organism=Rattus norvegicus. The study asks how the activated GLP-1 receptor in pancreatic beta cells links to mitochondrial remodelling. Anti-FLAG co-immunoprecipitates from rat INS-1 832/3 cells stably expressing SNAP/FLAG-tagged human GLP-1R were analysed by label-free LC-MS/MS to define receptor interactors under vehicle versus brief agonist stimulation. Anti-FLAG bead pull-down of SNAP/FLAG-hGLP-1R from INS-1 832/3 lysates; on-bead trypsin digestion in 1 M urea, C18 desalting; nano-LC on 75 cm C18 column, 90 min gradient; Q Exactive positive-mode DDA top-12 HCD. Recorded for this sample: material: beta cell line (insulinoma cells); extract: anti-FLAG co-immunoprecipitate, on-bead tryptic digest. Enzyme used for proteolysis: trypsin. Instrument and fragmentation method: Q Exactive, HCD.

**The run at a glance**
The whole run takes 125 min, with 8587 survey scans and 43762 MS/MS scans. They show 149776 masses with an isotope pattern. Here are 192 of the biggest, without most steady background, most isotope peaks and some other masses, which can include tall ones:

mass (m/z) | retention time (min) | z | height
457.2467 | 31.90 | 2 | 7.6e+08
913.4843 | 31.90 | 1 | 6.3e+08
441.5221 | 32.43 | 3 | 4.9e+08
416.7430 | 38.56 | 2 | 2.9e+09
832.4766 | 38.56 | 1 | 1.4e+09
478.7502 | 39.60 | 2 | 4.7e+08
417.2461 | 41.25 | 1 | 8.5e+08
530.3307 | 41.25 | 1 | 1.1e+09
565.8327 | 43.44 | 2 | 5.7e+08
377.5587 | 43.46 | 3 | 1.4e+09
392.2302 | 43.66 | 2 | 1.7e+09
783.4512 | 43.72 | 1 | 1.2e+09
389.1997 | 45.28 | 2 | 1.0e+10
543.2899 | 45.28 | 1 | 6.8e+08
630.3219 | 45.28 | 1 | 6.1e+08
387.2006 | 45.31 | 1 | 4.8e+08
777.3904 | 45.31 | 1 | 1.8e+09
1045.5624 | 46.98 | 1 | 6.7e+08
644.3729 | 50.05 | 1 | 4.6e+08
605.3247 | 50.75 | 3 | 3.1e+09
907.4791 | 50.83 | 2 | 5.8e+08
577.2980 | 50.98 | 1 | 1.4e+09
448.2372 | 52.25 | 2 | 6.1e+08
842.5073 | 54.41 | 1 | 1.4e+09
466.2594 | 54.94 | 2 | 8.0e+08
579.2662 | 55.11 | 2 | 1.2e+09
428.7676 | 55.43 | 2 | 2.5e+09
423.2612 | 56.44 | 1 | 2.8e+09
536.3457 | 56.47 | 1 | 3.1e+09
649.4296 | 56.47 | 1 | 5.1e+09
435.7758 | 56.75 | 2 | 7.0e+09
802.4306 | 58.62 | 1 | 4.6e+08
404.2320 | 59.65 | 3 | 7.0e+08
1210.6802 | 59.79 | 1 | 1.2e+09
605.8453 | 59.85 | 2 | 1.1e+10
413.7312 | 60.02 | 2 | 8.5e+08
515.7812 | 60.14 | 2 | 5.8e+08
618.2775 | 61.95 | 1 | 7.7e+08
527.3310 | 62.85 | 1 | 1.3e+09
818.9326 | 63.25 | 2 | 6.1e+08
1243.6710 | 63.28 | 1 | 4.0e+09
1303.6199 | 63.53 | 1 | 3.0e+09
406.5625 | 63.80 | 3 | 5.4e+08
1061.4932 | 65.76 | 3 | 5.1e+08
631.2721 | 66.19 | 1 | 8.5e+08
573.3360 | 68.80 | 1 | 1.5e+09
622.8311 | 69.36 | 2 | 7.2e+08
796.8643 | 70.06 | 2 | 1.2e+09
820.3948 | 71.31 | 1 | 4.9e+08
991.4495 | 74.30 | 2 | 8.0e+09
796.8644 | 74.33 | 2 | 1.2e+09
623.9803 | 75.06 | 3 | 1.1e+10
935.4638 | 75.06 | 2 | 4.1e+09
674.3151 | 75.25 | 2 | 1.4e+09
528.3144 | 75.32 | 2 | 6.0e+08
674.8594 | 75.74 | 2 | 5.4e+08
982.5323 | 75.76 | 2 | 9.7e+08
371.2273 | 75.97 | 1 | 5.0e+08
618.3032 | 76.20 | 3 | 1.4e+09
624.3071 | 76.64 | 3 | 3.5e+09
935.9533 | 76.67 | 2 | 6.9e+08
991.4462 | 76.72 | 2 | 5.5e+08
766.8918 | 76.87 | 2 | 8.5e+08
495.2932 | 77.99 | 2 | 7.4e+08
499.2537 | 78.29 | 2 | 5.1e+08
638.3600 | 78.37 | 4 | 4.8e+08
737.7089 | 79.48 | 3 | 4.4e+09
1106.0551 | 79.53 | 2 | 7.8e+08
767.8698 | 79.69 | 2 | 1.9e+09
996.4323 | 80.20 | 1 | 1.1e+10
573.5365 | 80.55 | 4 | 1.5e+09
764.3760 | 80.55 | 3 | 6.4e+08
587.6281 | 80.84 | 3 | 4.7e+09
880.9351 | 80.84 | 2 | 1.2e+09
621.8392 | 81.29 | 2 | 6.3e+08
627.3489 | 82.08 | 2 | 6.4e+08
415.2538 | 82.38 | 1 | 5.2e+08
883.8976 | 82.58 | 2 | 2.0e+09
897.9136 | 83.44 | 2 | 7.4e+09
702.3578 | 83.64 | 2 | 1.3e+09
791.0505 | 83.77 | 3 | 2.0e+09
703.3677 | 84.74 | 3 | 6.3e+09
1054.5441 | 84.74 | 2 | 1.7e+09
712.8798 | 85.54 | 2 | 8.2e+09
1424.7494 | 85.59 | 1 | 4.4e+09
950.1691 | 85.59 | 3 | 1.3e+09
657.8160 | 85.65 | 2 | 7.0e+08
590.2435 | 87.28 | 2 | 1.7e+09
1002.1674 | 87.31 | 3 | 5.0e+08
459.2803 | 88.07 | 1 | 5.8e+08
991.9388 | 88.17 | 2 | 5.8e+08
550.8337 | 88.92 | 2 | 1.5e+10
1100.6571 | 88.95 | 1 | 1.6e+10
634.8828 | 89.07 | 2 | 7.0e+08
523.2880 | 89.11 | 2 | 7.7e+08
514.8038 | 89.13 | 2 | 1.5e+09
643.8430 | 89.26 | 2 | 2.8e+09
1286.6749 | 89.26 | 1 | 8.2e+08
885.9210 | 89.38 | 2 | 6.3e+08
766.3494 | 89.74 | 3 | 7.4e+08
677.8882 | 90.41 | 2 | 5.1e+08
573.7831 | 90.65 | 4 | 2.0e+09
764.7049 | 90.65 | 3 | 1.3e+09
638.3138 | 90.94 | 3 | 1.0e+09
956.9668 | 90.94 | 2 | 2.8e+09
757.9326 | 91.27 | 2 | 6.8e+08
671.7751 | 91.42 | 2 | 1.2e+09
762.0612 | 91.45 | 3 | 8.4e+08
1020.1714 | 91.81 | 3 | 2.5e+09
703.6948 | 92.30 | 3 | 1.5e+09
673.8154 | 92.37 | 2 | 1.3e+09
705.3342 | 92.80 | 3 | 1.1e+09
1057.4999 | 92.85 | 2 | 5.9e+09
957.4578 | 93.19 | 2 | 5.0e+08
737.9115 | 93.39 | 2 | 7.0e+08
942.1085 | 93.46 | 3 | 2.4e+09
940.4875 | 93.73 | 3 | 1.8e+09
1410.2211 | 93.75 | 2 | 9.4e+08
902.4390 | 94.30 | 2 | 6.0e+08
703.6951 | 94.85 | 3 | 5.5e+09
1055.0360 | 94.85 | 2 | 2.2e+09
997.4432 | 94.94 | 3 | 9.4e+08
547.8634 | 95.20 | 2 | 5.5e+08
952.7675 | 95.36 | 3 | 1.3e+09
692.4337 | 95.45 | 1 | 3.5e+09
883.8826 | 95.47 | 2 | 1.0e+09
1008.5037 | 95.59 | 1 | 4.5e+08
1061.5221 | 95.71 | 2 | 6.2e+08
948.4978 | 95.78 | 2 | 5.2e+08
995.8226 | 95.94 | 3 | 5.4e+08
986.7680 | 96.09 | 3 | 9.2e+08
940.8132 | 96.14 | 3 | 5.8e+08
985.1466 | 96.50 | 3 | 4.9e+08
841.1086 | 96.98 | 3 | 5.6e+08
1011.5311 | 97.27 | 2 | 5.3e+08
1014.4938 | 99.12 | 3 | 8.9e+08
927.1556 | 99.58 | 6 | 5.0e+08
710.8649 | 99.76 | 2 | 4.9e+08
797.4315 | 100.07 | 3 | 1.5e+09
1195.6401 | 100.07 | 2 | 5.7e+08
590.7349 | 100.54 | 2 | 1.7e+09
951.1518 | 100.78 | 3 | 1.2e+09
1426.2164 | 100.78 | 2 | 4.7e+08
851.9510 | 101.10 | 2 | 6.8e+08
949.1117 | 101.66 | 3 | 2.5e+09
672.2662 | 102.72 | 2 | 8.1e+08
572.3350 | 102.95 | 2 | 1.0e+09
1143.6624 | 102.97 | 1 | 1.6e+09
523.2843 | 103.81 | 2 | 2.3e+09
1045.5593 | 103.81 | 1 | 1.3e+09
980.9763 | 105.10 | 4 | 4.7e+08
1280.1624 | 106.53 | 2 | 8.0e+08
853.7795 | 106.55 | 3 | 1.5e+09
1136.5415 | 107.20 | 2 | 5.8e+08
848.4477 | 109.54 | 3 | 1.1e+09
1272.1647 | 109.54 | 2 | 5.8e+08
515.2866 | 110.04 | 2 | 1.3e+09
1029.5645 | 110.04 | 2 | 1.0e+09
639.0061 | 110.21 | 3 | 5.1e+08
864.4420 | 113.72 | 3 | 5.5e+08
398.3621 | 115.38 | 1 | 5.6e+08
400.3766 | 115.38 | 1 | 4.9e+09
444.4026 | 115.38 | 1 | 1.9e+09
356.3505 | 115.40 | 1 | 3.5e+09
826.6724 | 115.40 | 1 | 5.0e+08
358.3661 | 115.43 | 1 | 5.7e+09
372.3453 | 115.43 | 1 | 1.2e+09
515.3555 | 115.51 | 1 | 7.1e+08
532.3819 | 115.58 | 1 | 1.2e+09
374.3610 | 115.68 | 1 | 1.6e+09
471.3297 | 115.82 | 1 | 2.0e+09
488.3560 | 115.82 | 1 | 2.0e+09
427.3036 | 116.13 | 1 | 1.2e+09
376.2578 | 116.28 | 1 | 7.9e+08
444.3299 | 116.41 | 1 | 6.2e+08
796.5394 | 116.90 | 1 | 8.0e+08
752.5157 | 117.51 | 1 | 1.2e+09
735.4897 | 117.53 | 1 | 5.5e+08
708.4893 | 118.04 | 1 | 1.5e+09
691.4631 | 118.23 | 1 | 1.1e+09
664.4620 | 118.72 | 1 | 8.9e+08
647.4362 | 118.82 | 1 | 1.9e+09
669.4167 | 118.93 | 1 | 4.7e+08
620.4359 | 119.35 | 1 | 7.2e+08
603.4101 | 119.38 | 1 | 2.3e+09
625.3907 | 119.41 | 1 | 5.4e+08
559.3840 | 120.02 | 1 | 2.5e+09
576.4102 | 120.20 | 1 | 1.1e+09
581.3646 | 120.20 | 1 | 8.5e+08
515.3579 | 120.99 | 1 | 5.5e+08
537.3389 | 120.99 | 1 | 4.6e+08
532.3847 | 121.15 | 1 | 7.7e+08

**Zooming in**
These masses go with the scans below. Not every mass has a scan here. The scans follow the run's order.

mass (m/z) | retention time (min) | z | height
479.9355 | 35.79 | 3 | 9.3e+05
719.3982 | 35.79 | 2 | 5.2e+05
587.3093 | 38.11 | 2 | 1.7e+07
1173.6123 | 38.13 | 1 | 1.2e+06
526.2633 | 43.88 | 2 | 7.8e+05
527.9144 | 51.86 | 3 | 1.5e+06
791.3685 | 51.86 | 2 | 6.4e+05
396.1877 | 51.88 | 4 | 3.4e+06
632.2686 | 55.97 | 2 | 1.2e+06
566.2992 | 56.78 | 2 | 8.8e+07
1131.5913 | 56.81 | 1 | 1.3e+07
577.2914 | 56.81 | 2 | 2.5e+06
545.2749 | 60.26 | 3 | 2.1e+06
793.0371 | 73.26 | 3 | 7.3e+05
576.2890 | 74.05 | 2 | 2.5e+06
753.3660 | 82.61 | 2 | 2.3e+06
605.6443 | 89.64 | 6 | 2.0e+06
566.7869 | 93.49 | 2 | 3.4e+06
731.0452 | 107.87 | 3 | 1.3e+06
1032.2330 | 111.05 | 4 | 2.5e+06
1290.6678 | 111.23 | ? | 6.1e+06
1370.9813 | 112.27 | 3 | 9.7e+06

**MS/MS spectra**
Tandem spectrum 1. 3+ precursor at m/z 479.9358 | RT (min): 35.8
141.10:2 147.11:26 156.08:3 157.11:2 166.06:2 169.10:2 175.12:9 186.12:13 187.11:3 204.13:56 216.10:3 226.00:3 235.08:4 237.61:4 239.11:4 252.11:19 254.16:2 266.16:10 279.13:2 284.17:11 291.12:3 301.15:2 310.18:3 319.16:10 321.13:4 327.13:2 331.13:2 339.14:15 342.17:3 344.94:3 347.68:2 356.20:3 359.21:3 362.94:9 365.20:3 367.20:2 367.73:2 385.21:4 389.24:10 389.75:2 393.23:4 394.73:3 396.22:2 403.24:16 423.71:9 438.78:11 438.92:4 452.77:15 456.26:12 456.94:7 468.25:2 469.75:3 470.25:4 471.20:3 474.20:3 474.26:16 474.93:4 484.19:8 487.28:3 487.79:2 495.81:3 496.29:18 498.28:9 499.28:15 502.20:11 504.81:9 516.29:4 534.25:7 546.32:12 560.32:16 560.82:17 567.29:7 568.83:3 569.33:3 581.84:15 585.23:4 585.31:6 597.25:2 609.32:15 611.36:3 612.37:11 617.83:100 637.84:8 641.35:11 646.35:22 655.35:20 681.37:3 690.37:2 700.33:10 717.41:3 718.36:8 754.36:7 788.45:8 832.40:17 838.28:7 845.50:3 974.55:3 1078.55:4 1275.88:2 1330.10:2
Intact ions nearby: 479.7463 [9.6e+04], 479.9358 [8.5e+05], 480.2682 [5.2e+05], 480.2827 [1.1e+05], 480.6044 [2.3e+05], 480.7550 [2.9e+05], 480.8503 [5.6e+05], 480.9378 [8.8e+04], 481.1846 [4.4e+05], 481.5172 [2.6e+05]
ID: RPRPLNAVSQDGK (0.99)
Fragment matches: 147.11 = y(1)+, 186.12 = y(2)-H2O+, 187.11 = y(2)-NH3+, 204.13 = y(2)+, 216.10 = SQ internal, 254.16 = b(2)+, 301.15 = y(3)-H2O+, 319.16 = y(3)+, 331.13 = SQD internal, 359.21 = b(6)-NH3++, 367.73 = b(6)++, 393.23 = b(3)-NH3+, 394.73 = b(7)-NH3++, 403.24 = b(7)++, 452.77 = b(8)++, 474.26 = prec-NH3+++, 487.28 = b(9)-H2O++, 496.29 = b(9)++, 534.25 = y(5)+, 560.32 = b(10)++, 560.82 = b(10)++ isotope, 609.32 = b(11)-NH3++, 617.83 = b(11)++, 637.84 = b(12)-NH3++, 641.35 = y(12)++, 646.35 = b(12)++, 717.41 = b(6)-NH3+, 788.45 = b(7)-NH3+, 974.55 = b(9)-NH3+

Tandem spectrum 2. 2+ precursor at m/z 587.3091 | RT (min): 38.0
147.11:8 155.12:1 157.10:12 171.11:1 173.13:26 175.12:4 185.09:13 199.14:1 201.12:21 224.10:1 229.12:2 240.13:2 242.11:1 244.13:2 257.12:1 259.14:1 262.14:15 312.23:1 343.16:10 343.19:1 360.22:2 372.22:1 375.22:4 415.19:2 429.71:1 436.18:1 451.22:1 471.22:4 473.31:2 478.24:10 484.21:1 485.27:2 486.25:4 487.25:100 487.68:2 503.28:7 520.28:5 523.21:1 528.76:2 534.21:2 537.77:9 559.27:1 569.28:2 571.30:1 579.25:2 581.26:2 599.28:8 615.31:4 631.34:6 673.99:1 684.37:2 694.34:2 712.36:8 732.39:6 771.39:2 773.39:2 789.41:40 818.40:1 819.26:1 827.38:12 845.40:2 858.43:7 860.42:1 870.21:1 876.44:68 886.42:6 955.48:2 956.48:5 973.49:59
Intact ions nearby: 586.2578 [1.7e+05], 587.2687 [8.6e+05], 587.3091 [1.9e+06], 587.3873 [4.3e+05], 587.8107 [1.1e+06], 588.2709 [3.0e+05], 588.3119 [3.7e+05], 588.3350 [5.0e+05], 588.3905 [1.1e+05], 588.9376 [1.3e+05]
ID: VTPSGTQQIDK (0.99)
Fragment matches: 147.11 = y(1)+, 157.10 = PS-CO internal, 173.13 = a(2)+, 185.09 = PS internal, 201.12 = b(2)+, 224.10 = PSG-H2O internal, 229.12 = ID internal, 242.11 = PSG internal, 244.13 = y(2)-H2O+, 257.12 = QQ internal, 262.14 = y(2)+, 343.16 = TPSG internal, 375.22 = y(3)+, 415.19 = GTQQ internal, 429.71 = y(8)-H2O++, 471.22 = PSGTQ internal, 478.24 = y(9)-H2O++, 485.27 = y(4)-H2O+, 486.25 = y(4)-NH3+, 487.25 = y(9)++, 503.28 = y(4)+, 528.76 = y(10)-H2O++, 537.77 = y(10)++, 599.28 = PSGTQQ internal, 631.34 = y(5)+, 732.39 = y(6)+, 789.41 = y(7)+, 858.43 = y(8)-H2O+, 876.44 = y(8)+, 955.48 = y(9)-H2O+, 973.49 = y(9)+

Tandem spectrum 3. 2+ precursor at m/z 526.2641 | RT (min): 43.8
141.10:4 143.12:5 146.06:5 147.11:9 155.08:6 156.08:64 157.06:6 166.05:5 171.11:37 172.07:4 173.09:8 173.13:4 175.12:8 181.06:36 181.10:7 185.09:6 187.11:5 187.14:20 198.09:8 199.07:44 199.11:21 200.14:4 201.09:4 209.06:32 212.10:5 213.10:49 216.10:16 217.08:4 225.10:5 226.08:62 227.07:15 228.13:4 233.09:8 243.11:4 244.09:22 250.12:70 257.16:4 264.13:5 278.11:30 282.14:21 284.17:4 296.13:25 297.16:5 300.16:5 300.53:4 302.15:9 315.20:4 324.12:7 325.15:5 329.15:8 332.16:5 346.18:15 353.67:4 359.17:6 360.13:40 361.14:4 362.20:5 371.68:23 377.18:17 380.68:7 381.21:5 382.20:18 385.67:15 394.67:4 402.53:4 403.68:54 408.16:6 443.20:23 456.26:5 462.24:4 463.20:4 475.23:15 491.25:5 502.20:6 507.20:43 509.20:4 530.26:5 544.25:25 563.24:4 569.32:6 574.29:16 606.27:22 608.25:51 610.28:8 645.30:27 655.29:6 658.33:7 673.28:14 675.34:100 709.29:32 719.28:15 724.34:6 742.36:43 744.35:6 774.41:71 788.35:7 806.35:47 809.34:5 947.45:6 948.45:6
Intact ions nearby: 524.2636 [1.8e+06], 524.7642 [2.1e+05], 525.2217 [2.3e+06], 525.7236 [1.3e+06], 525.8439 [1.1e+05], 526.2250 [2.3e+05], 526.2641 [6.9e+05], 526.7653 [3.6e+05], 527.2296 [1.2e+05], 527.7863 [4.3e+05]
ID: NYVTVENGR (0.99)
Fragment matches: 175.12 = y(1)+, 250.12 = a(2)+, 278.11 = b(2)+, 346.18 = y(3)+, 359.17 = b(3)-H2O+, 377.18 = b(3)+, 475.23 = y(4)+, 574.29 = y(5)+, 675.34 = y(6)+, 774.41 = y(7)+

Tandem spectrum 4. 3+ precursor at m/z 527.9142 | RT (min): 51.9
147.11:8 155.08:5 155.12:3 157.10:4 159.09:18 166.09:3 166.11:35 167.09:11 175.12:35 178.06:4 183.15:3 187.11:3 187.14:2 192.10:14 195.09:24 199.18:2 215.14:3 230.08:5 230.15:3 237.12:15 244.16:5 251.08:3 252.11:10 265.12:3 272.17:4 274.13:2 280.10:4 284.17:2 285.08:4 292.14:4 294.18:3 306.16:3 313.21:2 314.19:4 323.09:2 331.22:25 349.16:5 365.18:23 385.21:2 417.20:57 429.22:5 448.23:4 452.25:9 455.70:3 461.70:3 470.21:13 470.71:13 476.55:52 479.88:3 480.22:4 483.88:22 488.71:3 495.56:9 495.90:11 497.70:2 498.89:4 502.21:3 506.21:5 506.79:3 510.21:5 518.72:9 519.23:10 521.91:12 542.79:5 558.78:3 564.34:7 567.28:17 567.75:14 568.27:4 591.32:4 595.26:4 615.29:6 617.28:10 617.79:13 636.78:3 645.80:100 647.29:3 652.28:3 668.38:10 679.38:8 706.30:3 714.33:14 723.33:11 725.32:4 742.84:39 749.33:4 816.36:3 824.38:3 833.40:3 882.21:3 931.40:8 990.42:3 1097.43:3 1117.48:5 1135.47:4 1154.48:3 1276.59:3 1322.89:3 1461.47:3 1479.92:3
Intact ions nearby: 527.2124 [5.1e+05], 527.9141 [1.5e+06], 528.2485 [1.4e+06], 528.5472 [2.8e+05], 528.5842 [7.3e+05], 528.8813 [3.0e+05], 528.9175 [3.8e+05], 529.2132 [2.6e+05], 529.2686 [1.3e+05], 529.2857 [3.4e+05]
ID: PGHGVWDSNWDRR (0.99)
Fragment matches: 155.08 = b(2)+, 157.10 = GV internal, 159.09 = imm W, 166.11 = y(2)++, 167.09 = GH-CO internal, 175.12 = y(1)+, 195.09 = GH internal, 252.11 = GHG internal, 274.13 = b(3)-H2O+, 292.14 = b(3)+, 313.21 = y(2)-H2O+, 314.19 = y(2)-NH3+, 331.22 = y(2)+, 349.16 = b(4)+, 417.20 = y(6)++, 429.22 = y(3)-NH3+, 448.23 = b(5)+, 476.55 = y(11)+++, 495.56 = y(12)+++, 495.90 = y(12)+++ isotope, 521.91 = prec-H2O+++, 567.75 = y(8)++, 615.29 = y(4)-NH3+, 617.28 = y(9)++, 617.79 = y(9)++ isotope, 645.80 = y(10)++, 714.33 = y(11)++, 742.84 = y(12)++, 749.33 = b(7)+, 816.36 = y(6)-NH3+, 833.40 = y(6)+, 931.40 = y(7)-NH3+, 1117.48 = y(8)-NH3+

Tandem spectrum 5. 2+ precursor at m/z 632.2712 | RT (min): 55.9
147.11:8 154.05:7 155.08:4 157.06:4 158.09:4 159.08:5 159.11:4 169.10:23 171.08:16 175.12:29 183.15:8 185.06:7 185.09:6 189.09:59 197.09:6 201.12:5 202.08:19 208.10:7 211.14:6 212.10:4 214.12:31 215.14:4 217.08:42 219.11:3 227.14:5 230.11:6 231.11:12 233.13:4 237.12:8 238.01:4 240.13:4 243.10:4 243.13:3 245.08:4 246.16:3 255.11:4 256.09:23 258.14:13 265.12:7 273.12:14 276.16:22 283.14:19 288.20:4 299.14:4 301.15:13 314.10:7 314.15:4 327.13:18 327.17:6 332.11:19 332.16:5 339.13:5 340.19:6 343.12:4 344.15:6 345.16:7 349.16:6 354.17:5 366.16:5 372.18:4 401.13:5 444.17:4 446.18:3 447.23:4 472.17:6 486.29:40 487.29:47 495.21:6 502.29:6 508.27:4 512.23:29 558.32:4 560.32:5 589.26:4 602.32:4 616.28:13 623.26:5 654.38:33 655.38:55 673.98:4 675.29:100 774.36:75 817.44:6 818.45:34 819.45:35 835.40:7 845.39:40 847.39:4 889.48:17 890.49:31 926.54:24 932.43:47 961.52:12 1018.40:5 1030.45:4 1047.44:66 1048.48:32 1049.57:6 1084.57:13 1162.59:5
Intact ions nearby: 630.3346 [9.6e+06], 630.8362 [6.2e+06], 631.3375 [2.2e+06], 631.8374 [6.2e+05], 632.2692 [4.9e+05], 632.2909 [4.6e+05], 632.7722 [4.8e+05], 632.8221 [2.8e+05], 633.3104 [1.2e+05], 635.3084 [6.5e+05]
ID: SEDSAVYYCAR (0.99)
Fragment matches: 158.09 = y(1)-NH3+, 175.12 = y(1)+, 189.09 = a(2)+, 217.08 = b(2)+, 240.13 = SAV-H2O internal, 246.16 = y(2)+, 258.14 = SAV internal, 314.10 = b(3)-H2O+, 332.11 = b(3)+, 349.16 = y(3)+, 401.13 = b(4)-H2O+, 472.17 = b(5)-H2O+, 495.21 = y(4)-NH3+, 512.23 = y(4)+, 623.26 = prec-H2O++, 675.29 = y(5)+, 774.36 = y(6)+, 845.39 = y(7)+, 932.43 = y(8)+, 1047.44 = y(9)+

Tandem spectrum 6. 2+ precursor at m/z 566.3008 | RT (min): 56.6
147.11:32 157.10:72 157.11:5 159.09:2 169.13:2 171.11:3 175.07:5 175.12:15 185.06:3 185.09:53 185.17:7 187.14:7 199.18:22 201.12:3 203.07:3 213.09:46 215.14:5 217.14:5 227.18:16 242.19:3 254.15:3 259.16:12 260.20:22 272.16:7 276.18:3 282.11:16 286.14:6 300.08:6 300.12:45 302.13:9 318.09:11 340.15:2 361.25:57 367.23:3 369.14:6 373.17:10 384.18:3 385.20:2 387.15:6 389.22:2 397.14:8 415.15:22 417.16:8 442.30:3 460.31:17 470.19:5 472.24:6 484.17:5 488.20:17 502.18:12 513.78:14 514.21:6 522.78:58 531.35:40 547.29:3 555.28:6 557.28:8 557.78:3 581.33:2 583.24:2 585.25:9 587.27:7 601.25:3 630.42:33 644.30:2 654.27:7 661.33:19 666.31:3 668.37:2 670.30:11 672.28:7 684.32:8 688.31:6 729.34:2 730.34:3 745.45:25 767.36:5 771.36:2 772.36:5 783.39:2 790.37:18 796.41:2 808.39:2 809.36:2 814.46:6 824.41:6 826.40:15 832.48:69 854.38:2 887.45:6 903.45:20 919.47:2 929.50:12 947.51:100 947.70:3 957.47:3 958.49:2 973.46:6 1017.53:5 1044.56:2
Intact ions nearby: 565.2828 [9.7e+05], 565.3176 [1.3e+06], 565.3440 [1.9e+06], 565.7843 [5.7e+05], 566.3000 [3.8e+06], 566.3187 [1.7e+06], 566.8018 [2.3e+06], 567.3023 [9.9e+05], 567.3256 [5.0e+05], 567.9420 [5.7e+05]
ID: SPDSDVAVTLK (0.99)
Fragment matches: 147.11 = y(1)+, 157.10 = a(2)+, 171.11 = VA internal, 175.07 = DS-CO internal, 185.06 = DS-H2O internal, 185.09 = b(2)+, 187.14 = TL-CO internal, 201.12 = VT internal, 203.07 = DS internal, 213.09 = PD internal, 215.14 = TL internal, 242.19 = y(2)-H2O+, 254.15 = AVT-H2O internal, 260.20 = y(2)+, 272.16 = AVT internal, 282.11 = b(3)-H2O+, 286.14 = DVA internal, 300.08 = DSD-H2O internal, 300.12 = b(3)+, 302.13 = SDV internal, 318.09 = DSD internal, 361.25 = y(3)+, 369.14 = b(4)-H2O+, 373.17 = SDVA internal, 387.15 = b(4)+, 415.15 = PDSD internal, 417.16 = DSDV internal, 442.30 = y(4)-H2O+, 460.31 = y(4)+, 484.17 = b(5)-H2O+, 502.18 = b(5)+, 513.78 = y(10)-H2O++, 514.21 = PDSDV internal, 522.78 = y(10)++, 531.35 = y(5)+, 557.78 = prec-NH3++, 583.24 = b(6)-H2O+, 585.25 = PDSDVA internal, 601.25 = b(6)+, 630.42 = y(6)+, 654.27 = b(7)-H2O+, 672.28 = b(7)+, 745.45 = y(7)+, 771.36 = b(8)+, 832.48 = y(8)+, 854.38 = b(9)-H2O+, 929.50 = y(9)-H2O+, 947.51 = y(9)+, 1044.56 = y(10)+
Apparently also in the isolation window: RFPPYYMR (2+), giving 175.12 = y(1)+, 729.34 = y(5)+, 824.41 = b(6)+, 826.40 = y(6)+, 973.46 = y(7)+

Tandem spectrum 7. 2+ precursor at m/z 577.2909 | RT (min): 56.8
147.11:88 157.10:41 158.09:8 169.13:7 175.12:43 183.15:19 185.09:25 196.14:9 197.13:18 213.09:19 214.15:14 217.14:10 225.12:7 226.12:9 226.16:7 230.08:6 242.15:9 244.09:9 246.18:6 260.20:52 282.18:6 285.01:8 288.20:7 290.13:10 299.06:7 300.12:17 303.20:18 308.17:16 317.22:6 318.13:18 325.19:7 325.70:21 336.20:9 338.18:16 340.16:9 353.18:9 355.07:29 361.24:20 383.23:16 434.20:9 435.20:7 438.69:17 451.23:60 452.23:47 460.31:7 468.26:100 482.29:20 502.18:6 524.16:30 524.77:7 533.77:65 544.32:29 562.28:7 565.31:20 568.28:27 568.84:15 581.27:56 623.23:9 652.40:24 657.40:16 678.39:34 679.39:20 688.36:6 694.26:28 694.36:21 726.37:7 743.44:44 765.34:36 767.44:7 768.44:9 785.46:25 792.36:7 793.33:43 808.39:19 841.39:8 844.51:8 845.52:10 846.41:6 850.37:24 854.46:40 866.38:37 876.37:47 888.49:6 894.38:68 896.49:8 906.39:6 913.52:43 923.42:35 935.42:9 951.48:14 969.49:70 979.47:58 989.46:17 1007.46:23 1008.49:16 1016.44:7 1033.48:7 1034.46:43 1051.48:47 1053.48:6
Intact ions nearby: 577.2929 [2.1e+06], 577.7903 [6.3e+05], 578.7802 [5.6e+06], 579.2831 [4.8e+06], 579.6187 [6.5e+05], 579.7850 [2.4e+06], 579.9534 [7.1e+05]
Relative to scan 6, this peptide measures about 21.98 Da heavier. Shared peaks include scan 6's b(2)+, b(3)+, y(1)+, y(2)+, y(3)+ and y(4)+. Shifted by that mass: scan 6's b(5)+ to 524.16, b(6)+ to 623.23, b(7)+ to 694.26, b(8)+ to 793.33, y(7)+ to 767.44.
ID: SPDSDVAVTLK + a sodium ion in place of a proton (+21.982 Da) (site open) (0.90)
Fragment matches: 147.11 = y(1)+, 157.10 = a(2)+, 185.09 = b(2)+, 260.20 = y(2)+, 300.12 = b(3)+, 361.24 = y(3)+, 460.31 = y(4)+, 524.16 = b(5)+, 524.77 = y(10)-H2O++, 533.77 = y(10)++, 568.28 = prec-H2O++, 623.23 = b(6)+, 694.26 = b(7)+, 765.34 = a(8)+, 767.44 = y(7)+, 793.33 = b(8)+, 854.46 = y(8)+, 866.38 = a(9)+, 876.37 = b(9)-H2O+, 894.38 = b(9)+, 951.48 = y(9)-H2O+, 969.49 = y(9)+, 979.47 = a(10)+, 989.46 = b(10)-H2O+, 1007.46 = b(10)+

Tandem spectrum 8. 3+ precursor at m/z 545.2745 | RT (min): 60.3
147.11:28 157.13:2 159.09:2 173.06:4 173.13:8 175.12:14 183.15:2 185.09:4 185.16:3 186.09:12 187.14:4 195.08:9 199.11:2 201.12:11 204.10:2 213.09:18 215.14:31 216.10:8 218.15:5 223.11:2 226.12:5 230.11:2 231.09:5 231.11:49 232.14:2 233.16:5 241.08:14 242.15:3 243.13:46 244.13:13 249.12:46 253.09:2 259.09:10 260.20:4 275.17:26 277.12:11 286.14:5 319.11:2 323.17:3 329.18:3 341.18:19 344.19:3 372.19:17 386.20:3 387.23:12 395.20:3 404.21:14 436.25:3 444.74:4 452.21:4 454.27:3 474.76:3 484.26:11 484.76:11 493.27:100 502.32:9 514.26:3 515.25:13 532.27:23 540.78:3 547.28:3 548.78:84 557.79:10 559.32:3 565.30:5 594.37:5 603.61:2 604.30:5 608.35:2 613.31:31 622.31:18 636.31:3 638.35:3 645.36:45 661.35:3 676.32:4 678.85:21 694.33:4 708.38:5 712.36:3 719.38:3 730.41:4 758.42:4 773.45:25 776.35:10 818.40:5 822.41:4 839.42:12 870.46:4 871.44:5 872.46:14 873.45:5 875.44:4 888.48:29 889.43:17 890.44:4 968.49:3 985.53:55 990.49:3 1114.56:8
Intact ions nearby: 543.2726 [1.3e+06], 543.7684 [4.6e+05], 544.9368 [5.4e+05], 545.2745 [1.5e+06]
ID: EFLEEPDKLQEGAK isolated at M+1 (0.99)
Fragment matches: 147.11 = y(1)+, 185.09 = PD-CO internal, 201.12 = y(2)-NH3+, 213.09 = PD internal, 215.14 = LE-CO internal, 218.15 = y(2)+, 241.08 = EE-H2O internal, 242.15 = LQ internal, 243.13 = LE internal, 244.13 = DK internal, 249.12 = a(2)+, 259.09 = EE internal, 275.17 = y(3)+, 277.12 = b(2)+, 341.18 = PDK internal, 372.19 = b(3)-H2O+, 386.20 = y(4)-H2O+, 387.23 = y(7)++, 404.21 = y(4)+, 444.74 = y(8)++, 454.27 = PDKL internal, 484.26 = y(9)-H2O++, 484.76 = y(9)-H2O++ isotope, 493.27 = y(9)++, 514.26 = y(5)-H2O+, 515.25 = y(5)-NH3+, 532.27 = y(5)+, 548.78 = y(10)-H2O++, 557.79 = y(10)++, 613.31 = y(11)-H2O++, 622.31 = y(11)++, 645.36 = y(6)+, 678.85 = y(12)++, 773.45 = y(7)+, 870.46 = y(8)-H2O+, 871.44 = y(8)-NH3+, 888.48 = y(8)+, 985.53 = y(9)+, 1114.56 = y(10)+

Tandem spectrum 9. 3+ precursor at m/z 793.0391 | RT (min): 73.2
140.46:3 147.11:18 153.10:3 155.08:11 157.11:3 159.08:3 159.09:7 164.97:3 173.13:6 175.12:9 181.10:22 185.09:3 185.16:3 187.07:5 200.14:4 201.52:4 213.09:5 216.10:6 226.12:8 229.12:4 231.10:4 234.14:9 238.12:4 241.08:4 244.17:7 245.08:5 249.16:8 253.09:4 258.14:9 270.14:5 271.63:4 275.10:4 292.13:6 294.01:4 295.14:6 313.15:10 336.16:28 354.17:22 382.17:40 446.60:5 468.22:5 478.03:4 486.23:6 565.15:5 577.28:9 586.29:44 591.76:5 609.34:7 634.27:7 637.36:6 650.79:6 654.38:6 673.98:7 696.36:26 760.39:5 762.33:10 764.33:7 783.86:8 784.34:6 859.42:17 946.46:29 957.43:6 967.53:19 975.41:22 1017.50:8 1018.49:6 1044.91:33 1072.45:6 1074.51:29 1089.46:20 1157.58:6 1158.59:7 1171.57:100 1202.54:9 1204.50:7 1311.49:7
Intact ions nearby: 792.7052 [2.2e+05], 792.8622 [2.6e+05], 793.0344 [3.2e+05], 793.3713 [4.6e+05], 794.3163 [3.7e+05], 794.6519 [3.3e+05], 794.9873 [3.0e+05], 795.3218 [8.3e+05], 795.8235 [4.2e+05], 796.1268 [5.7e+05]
ID: ADETQGTSQSSLPGASYSYTGIR isolated at M+1 (0.90)
Fragment matches: 157.11 = y(1)-H2O+, 159.08 = a(2)+, 175.12 = y(1)+, 187.07 = b(2)+, 216.10 = GAS internal, 226.12 = PGA internal, 313.15 = PGAS internal, 577.28 = y(11)-H2O++, 586.29 = y(11)++, 609.34 = y(5)+, 696.36 = y(6)+, 859.42 = y(7)+, 946.46 = y(8)+, 1017.50 = y(9)+, 1074.51 = y(10)+, 1171.57 = y(11)+

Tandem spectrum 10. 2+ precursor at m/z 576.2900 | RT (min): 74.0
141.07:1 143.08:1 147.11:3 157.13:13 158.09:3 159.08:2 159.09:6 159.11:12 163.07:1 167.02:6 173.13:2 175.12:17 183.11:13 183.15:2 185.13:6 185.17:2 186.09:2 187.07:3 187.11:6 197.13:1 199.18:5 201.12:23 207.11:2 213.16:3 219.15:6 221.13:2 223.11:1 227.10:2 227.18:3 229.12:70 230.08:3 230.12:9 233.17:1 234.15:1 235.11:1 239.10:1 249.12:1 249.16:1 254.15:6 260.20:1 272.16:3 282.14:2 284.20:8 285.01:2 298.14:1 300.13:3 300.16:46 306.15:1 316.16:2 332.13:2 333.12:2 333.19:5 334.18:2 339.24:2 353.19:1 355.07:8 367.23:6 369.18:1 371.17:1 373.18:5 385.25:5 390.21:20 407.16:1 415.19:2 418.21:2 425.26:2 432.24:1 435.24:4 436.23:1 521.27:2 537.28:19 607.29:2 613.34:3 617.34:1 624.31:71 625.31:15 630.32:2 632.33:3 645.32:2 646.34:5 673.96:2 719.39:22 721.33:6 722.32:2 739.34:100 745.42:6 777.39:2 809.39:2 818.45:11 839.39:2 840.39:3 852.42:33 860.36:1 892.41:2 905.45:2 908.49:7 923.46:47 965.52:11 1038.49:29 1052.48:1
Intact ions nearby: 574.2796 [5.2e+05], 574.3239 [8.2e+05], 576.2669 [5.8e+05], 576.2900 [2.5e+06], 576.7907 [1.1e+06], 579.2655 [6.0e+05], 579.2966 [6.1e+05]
ID: LDALDSFGSAR (0.99)
Fragment matches: 141.07 = SA-H2O internal, 157.13 = AL-CO internal, 158.09 = y(1)-NH3+, 159.08 = SA internal, 175.12 = y(1)+, 185.13 = AL internal, 187.07 = DA internal, 201.12 = a(2)+, 207.11 = SF-CO internal, 229.12 = b(2)+, 235.11 = SF internal, 272.16 = a(3)+, 282.14 = b(3)-H2O+, 300.16 = b(3)+, 316.16 = y(3)-NH3+, 333.19 = y(3)+, 373.18 = y(4)-NH3+, 390.21 = y(4)+, 407.16 = DSFG internal, 415.19 = DALD internal, 537.28 = y(5)+, 607.29 = y(6)-NH3+, 624.31 = y(6)+, 721.33 = y(7)-H2O+, 722.32 = y(7)-NH3+, 739.34 = y(7)+, 852.42 = y(8)+, 905.45 = y(9)-H2O+, 923.46 = y(9)+, 1038.49 = y(10)+

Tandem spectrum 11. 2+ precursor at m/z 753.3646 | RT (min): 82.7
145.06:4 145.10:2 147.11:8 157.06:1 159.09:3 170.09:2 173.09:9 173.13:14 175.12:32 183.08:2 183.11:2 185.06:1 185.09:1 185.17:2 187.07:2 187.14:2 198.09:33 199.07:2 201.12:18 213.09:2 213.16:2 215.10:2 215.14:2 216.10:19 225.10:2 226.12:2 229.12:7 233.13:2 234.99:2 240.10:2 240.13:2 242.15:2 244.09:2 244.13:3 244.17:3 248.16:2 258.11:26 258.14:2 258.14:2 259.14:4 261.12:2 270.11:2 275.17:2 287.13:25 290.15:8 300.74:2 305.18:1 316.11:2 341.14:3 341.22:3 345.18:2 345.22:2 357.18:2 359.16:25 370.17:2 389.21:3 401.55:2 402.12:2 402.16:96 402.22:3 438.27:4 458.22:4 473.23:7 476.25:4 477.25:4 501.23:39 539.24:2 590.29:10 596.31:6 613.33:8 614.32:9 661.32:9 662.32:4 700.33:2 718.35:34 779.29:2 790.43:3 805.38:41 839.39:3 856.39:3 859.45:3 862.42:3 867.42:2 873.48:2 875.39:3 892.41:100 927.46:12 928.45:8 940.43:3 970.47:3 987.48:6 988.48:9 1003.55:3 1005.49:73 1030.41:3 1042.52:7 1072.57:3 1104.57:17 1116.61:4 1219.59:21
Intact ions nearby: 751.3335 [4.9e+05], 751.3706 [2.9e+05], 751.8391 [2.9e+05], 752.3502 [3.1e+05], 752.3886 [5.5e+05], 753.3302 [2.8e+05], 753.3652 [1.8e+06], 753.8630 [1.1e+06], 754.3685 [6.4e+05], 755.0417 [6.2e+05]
ID: (+43.01)-TAADVLSSGANSVDR (0.90)
Fragment matches: 145.06 = b(1)+, 173.13 = LS-CO internal, 175.12 = y(1)+, 183.11 = LS-H2O internal, 185.17 = VL-CO internal, 187.07 = AD internal, 198.09 = b(2)-H2O+, 201.12 = LS internal, 213.16 = VL internal, 215.10 = DV internal, 216.10 = b(2)+, 258.11 = AAD internal, 259.14 = a(3)+, 287.13 = b(3)+, 290.15 = y(2)+, 345.18 = LSSG internal, 357.18 = AADV internal, 389.21 = y(3)+, 402.16 = b(4)+, 473.23 = a(5)+, 476.25 = y(4)+, 501.23 = b(5)+, 590.29 = y(5)+, 614.32 = b(6)+, 661.32 = y(6)+, 718.35 = y(7)+, 805.38 = y(8)+, 875.39 = y(9)-NH3+, 892.41 = y(9)+, 987.48 = y(10)-H2O+, 1005.49 = y(10)+, 1104.57 = y(11)+, 1219.59 = y(12)+

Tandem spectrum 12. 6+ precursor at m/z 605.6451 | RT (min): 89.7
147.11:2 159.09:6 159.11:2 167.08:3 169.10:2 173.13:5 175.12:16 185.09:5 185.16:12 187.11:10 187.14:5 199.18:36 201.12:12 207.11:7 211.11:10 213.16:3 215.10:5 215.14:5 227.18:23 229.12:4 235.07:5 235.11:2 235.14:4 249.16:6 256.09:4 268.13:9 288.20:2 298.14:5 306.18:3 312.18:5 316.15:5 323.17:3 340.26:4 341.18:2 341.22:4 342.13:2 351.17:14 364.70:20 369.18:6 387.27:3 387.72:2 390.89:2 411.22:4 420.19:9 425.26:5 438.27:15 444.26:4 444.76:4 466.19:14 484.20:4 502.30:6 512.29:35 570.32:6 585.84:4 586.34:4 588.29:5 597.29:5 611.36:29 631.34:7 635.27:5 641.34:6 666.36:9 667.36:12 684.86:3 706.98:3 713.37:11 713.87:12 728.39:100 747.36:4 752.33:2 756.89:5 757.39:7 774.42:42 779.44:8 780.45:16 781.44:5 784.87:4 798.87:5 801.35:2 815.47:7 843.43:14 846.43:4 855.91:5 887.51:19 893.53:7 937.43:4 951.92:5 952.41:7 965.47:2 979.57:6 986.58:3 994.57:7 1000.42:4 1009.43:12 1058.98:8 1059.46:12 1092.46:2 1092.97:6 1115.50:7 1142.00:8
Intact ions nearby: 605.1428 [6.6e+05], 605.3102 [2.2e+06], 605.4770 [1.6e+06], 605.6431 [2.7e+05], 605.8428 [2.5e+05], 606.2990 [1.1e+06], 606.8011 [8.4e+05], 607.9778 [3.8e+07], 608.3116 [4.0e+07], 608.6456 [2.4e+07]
ID: ILIVDWDVHHGNGTQHIFEEDPSVLYVSLHR isolated at M+3 (0.90)
Fragment matches: 159.09 = imm W, 175.12 = y(1)+, 199.18 = a(2)+, 227.18 = b(2)+, 306.18 = y(5)++, 312.18 = y(2)+, 340.26 = b(3)+, 342.13 = EDP internal, 387.72 = y(6)++, 390.89 = y(10)+++, 425.26 = y(3)+, 444.26 = y(7)++, 444.76 = y(7)++ isotope, 512.29 = y(4)+, 585.84 = y(10)++, 586.34 = y(10)++ isotope, 611.36 = y(5)+, 757.39 = y(6)-NH3+, 774.42 = y(6)+, 843.43 = b(15)++, 887.51 = y(7)+, 986.58 = y(8)+

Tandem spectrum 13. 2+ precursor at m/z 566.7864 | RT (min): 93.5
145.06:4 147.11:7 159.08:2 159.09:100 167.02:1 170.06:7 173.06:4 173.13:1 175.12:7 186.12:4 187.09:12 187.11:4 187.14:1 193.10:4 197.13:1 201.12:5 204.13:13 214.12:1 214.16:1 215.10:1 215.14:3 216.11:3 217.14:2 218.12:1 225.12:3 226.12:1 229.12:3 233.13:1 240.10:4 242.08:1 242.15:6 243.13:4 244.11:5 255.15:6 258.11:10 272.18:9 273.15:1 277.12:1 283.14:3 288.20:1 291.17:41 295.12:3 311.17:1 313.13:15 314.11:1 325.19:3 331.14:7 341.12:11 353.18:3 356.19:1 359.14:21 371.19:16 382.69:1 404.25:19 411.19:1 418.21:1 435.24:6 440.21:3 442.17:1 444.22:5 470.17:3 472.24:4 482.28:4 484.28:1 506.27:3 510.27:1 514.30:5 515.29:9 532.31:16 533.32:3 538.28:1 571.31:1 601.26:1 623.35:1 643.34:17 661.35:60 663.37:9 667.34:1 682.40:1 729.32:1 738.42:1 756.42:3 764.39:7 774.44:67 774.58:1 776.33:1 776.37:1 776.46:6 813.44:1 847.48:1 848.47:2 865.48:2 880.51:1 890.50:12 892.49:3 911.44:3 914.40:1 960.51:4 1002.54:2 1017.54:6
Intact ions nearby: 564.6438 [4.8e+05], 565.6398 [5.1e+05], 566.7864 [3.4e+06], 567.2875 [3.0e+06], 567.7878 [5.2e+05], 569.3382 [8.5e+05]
ID: N(+0.98)GWLEQISGK (0.99)
Fragment matches: 145.06 = a(2)+, 147.11 = y(1)+, 159.09 = imm W, 173.06 = b(2)+, 173.13 = IS-CO internal, 186.12 = y(2)-H2O+, 187.11 = y(2)-NH3+, 201.12 = IS internal, 204.13 = y(2)+, 214.16 = QI-CO internal, 215.14 = LE-CO internal, 216.11 = GW-CO internal, 225.12 = LE-H2O internal, 240.10 = EQ-H2O internal, 242.15 = QI internal, 243.13 = LE internal, 244.11 = GW internal, 258.11 = EQ internal, 273.15 = y(3)-H2O+, 291.17 = y(3)+, 331.14 = a(3)+, 341.12 = b(3)-H2O+, 353.18 = LEQ-H2O internal, 359.14 = b(3)+, 371.19 = LEQ internal, 404.25 = y(4)+, 472.24 = y(8)-NH3++, 484.28 = LEQI internal, 514.30 = y(5)-H2O+, 515.29 = y(5)-NH3+, 532.31 = y(5)+, 601.26 = b(5)+, 643.34 = y(6)-H2O+, 661.35 = y(6)+, 729.32 = b(6)+, 756.42 = y(7)-H2O+, 774.44 = y(7)+, 960.51 = y(8)+, 1017.54 = y(9)+

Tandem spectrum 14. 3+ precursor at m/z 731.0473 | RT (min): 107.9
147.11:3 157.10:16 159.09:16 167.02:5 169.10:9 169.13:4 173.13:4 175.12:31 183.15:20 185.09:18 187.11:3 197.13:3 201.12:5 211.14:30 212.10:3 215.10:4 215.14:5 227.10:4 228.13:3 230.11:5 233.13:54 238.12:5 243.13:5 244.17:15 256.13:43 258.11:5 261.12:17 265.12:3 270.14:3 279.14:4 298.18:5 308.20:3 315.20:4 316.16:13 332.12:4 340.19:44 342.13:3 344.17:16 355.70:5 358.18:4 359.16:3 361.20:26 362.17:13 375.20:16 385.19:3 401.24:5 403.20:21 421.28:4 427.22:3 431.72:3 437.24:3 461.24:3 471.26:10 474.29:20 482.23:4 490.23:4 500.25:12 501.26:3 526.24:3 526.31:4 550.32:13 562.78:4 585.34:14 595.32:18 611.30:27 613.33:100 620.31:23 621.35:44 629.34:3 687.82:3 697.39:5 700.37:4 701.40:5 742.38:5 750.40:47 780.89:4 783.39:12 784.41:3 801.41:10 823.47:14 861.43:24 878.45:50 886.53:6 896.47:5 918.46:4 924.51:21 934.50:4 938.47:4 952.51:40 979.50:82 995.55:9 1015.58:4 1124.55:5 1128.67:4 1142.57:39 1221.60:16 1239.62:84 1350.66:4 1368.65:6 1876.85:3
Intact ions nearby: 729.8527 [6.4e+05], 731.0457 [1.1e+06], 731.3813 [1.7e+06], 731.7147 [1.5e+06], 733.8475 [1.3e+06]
ID: SPAFPLPLEPYTQEFLWR (0.99)
Fragment matches: 157.10 = a(2)+, 159.09 = imm W, 169.10 = PA internal, 175.12 = y(1)+, 183.15 = PL-CO internal, 185.09 = b(2)+, 211.14 = PL internal, 212.10 = TQ-H2O internal, 215.14 = LE-CO internal, 227.10 = EP internal, 228.13 = a(3)+, 230.11 = TQ internal, 233.13 = PY-CO internal, 238.12 = b(3)-H2O+, 243.13 = LE internal, 256.13 = b(3)+, 258.11 = QE internal, 261.12 = PY internal, 265.12 = YT internal, 308.20 = PLP internal, 316.16 = PAF internal, 340.19 = PLE internal, 344.17 = y(2)-NH3+, 359.16 = TQE internal, 361.20 = y(2)+, 362.17 = PYT internal, 375.20 = a(4)+, 385.19 = b(4)-H2O+, 403.20 = b(4)+, 421.28 = PLPL internal, 437.24 = PLEP internal, 474.29 = y(3)+, 482.23 = b(5)-H2O+, 490.23 = PYTQ internal, 500.25 = b(5)+, 550.32 = PLPLE internal, 562.78 = y(8)-H2O++, 585.34 = a(6)+, 595.32 = b(6)-H2O+, 611.30 = y(9)-H2O++, 613.33 = b(6)+, 620.31 = y(9)++, 621.35 = y(4)+, 750.40 = y(5)+, 780.89 = y(12)-H2O++, 823.47 = b(8)+, 861.43 = y(6)-NH3+, 878.45 = y(6)+, 924.51 = a(9)+, 934.50 = b(9)-H2O+, 952.51 = b(9)+, 979.50 = y(7)+, 1124.55 = y(8)-H2O+, 1142.57 = y(8)+, 1221.60 = y(9)-H2O+, 1239.62 = y(9)+, 1350.66 = y(10)-H2O+, 1368.65 = y(10)+

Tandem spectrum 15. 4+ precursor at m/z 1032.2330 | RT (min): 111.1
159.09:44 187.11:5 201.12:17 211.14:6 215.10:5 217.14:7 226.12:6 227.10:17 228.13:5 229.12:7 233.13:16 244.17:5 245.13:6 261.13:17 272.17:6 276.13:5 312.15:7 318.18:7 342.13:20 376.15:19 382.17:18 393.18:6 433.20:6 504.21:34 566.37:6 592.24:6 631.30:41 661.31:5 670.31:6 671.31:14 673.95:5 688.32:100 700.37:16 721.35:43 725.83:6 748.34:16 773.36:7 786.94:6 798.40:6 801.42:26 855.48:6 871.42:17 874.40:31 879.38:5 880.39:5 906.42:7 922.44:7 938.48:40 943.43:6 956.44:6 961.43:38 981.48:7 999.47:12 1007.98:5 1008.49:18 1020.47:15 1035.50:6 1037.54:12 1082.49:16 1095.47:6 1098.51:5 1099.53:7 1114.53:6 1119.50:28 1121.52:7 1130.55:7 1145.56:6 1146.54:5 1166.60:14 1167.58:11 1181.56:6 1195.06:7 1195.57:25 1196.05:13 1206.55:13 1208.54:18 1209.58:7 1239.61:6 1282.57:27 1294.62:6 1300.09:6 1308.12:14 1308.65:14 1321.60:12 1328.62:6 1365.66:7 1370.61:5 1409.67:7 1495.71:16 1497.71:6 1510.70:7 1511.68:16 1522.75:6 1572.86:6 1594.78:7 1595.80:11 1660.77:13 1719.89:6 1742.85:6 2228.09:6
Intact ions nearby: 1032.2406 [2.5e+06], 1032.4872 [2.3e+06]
ID: M(+15.99)LDQPFMTDIIEASSISHMPQLIDIYSASWGPTDNGK isolated at M+1 (0.80); alternatively M(+15.99)LDQPFMTDIIEASSISHMPQ(+0.98)LIDIYSASWGPTDNGK (0.05)
Fragment matches for the leading candidate: 159.09 = imm W, 187.11 = y(2)-NH3+, 201.12 = SI internal, 217.14 = PF-CO internal, 226.12 = QP internal, 229.12 = LD internal, 233.13 = a(2)+, 245.13 = PF internal, 261.13 = b(2)+, 312.15 = b(3)-CH4SO+, 318.18 = y(3)+, 376.15 = b(3)+, 433.20 = y(4)+, 504.21 = b(4)+, 631.30 = y(6)+, 670.31 = y(7)-H2O+, 671.31 = y(7)-NH3+, 688.32 = y(7)+, 748.34 = b(6)+, 874.40 = y(8)+, 879.38 = b(7)+, 880.39 = b(7)+ isotope, 943.43 = y(9)-H2O+, 961.43 = y(9)+, 981.48 = y(18)++, 1007.98 = b(18)-H2O++, 1008.49 = b(18)-H2O++ isotope, 1082.49 = b(19)++, 1095.47 = b(9)+, 1119.50 = y(11)+, 1195.06 = b(21)++, 1195.57 = b(21)++ isotope, 1208.54 = b(10)+, 1282.57 = y(12)+, 1308.12 = b(23)++, 1321.60 = b(11)+, 1365.66 = b(24)++, 1510.70 = y(14)+

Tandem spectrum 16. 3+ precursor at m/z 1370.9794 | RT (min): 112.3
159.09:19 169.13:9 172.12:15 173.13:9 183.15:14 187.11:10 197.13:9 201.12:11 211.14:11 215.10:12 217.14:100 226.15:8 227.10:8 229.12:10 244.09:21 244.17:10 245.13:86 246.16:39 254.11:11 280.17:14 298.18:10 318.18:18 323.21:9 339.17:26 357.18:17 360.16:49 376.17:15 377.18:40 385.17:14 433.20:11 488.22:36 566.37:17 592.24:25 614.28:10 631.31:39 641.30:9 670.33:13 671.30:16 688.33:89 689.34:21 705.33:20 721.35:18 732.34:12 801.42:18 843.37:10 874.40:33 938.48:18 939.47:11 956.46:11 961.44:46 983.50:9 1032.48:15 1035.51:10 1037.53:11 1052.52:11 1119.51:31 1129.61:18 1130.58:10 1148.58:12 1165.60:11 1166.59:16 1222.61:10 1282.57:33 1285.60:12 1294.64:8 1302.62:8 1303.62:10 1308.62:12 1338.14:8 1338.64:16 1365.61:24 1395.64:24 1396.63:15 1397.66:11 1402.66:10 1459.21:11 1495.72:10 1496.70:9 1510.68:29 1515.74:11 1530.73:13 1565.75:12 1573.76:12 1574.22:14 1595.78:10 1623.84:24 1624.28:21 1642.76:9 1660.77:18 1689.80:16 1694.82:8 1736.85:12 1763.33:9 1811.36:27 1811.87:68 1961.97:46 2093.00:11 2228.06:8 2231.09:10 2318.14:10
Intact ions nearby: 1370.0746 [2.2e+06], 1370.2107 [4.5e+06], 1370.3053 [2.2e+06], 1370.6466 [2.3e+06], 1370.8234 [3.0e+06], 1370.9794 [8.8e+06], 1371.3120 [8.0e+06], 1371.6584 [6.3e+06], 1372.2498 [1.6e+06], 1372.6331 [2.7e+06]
ID: MLDQPFMTDIIEASSISHMPQLIDIYSASWGPTDNGK isolated at M+2 (0.99)
Fragment matches: 159.09 = imm W, 173.13 = SI-CO internal, 187.11 = y(2)-NH3+, 201.12 = SI internal, 217.14 = a(2)+, 229.12 = LD internal, 244.09 = DQ internal, 245.13 = b(2)+, 318.18 = y(3)+, 357.18 = LDQ internal, 360.16 = b(3)+, 376.17 = PFM internal, 433.20 = y(4)+, 488.22 = b(4)+, 592.24 = PFMTD internal, 614.28 = y(6)-NH3+, 631.31 = y(6)+, 671.30 = y(7)-NH3+, 688.33 = y(7)+, 705.33 = PFMTDI internal, 732.34 = b(6)+, 874.40 = y(8)+, 961.44 = y(9)+, 1032.48 = y(10)+, 1119.51 = y(11)+, 1282.57 = y(12)+, 1302.62 = y(24)++, 1338.14 = y(25)++, 1338.64 = y(25)++ isotope, 1395.64 = y(13)+, 1402.66 = y(26)++, 1459.21 = y(27)++, 1495.72 = b(26)++, 1510.68 = y(14)+, 1515.74 = y(28)++, 1530.73 = b(27)-NH3++, 1565.75 = b(28)-H2O++, 1736.85 = y(16)+, 1811.36 = y(33)++, 1811.87 = y(33)++ isotope, 1961.97 = y(18)+, 2093.00 = y(19)+

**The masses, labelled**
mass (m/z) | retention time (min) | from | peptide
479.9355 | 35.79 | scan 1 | RPRPLNAVSQDGK
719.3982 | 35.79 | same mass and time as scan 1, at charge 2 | RPRPLNAVSQDGK
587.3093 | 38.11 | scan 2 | VTPSGTQQIDK
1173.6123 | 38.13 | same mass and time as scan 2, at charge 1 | VTPSGTQQIDK
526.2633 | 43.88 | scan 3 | NYVTVENGR
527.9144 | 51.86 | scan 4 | PGHGVWDSNWDRR
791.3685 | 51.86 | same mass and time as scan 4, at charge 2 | PGHGVWDSNWDRR
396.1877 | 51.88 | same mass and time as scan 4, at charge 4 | PGHGVWDSNWDRR
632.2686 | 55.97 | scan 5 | SEDSAVYYCAR
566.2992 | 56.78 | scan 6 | SPDSDVAVTLK
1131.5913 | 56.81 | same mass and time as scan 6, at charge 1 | SPDSDVAVTLK
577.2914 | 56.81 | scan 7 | SPDSDVAVTLK + a sodium ion in place of a proton (+21.982 Da) (site open)
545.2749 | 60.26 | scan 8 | EFLEEPDKLQEGAK isolated at M+1
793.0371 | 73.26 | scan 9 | ADETQGTSQSSLPGASYSYTGIR isolated at M+1
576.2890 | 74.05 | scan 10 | LDALDSFGSAR
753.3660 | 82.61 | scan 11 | (+43.01)-TAADVLSSGANSVDR
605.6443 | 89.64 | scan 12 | ILIVDWDVHHGNGTQHIFEEDPSVLYVSLHR isolated at M+3
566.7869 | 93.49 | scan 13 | N(+0.98)GWLEQISGK
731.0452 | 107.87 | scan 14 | SPAFPLPLEPYTQEFLWR
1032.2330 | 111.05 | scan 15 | M(+15.99)LDQPFMTDIIEASSISHMPQLIDIYSASWGPTDNGK isolated at M+1 (uncertain)
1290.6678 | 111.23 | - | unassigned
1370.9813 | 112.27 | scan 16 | MLDQPFMTDIIEASSISHMPQLIDIYSASWGPTDNGK isolated at M+2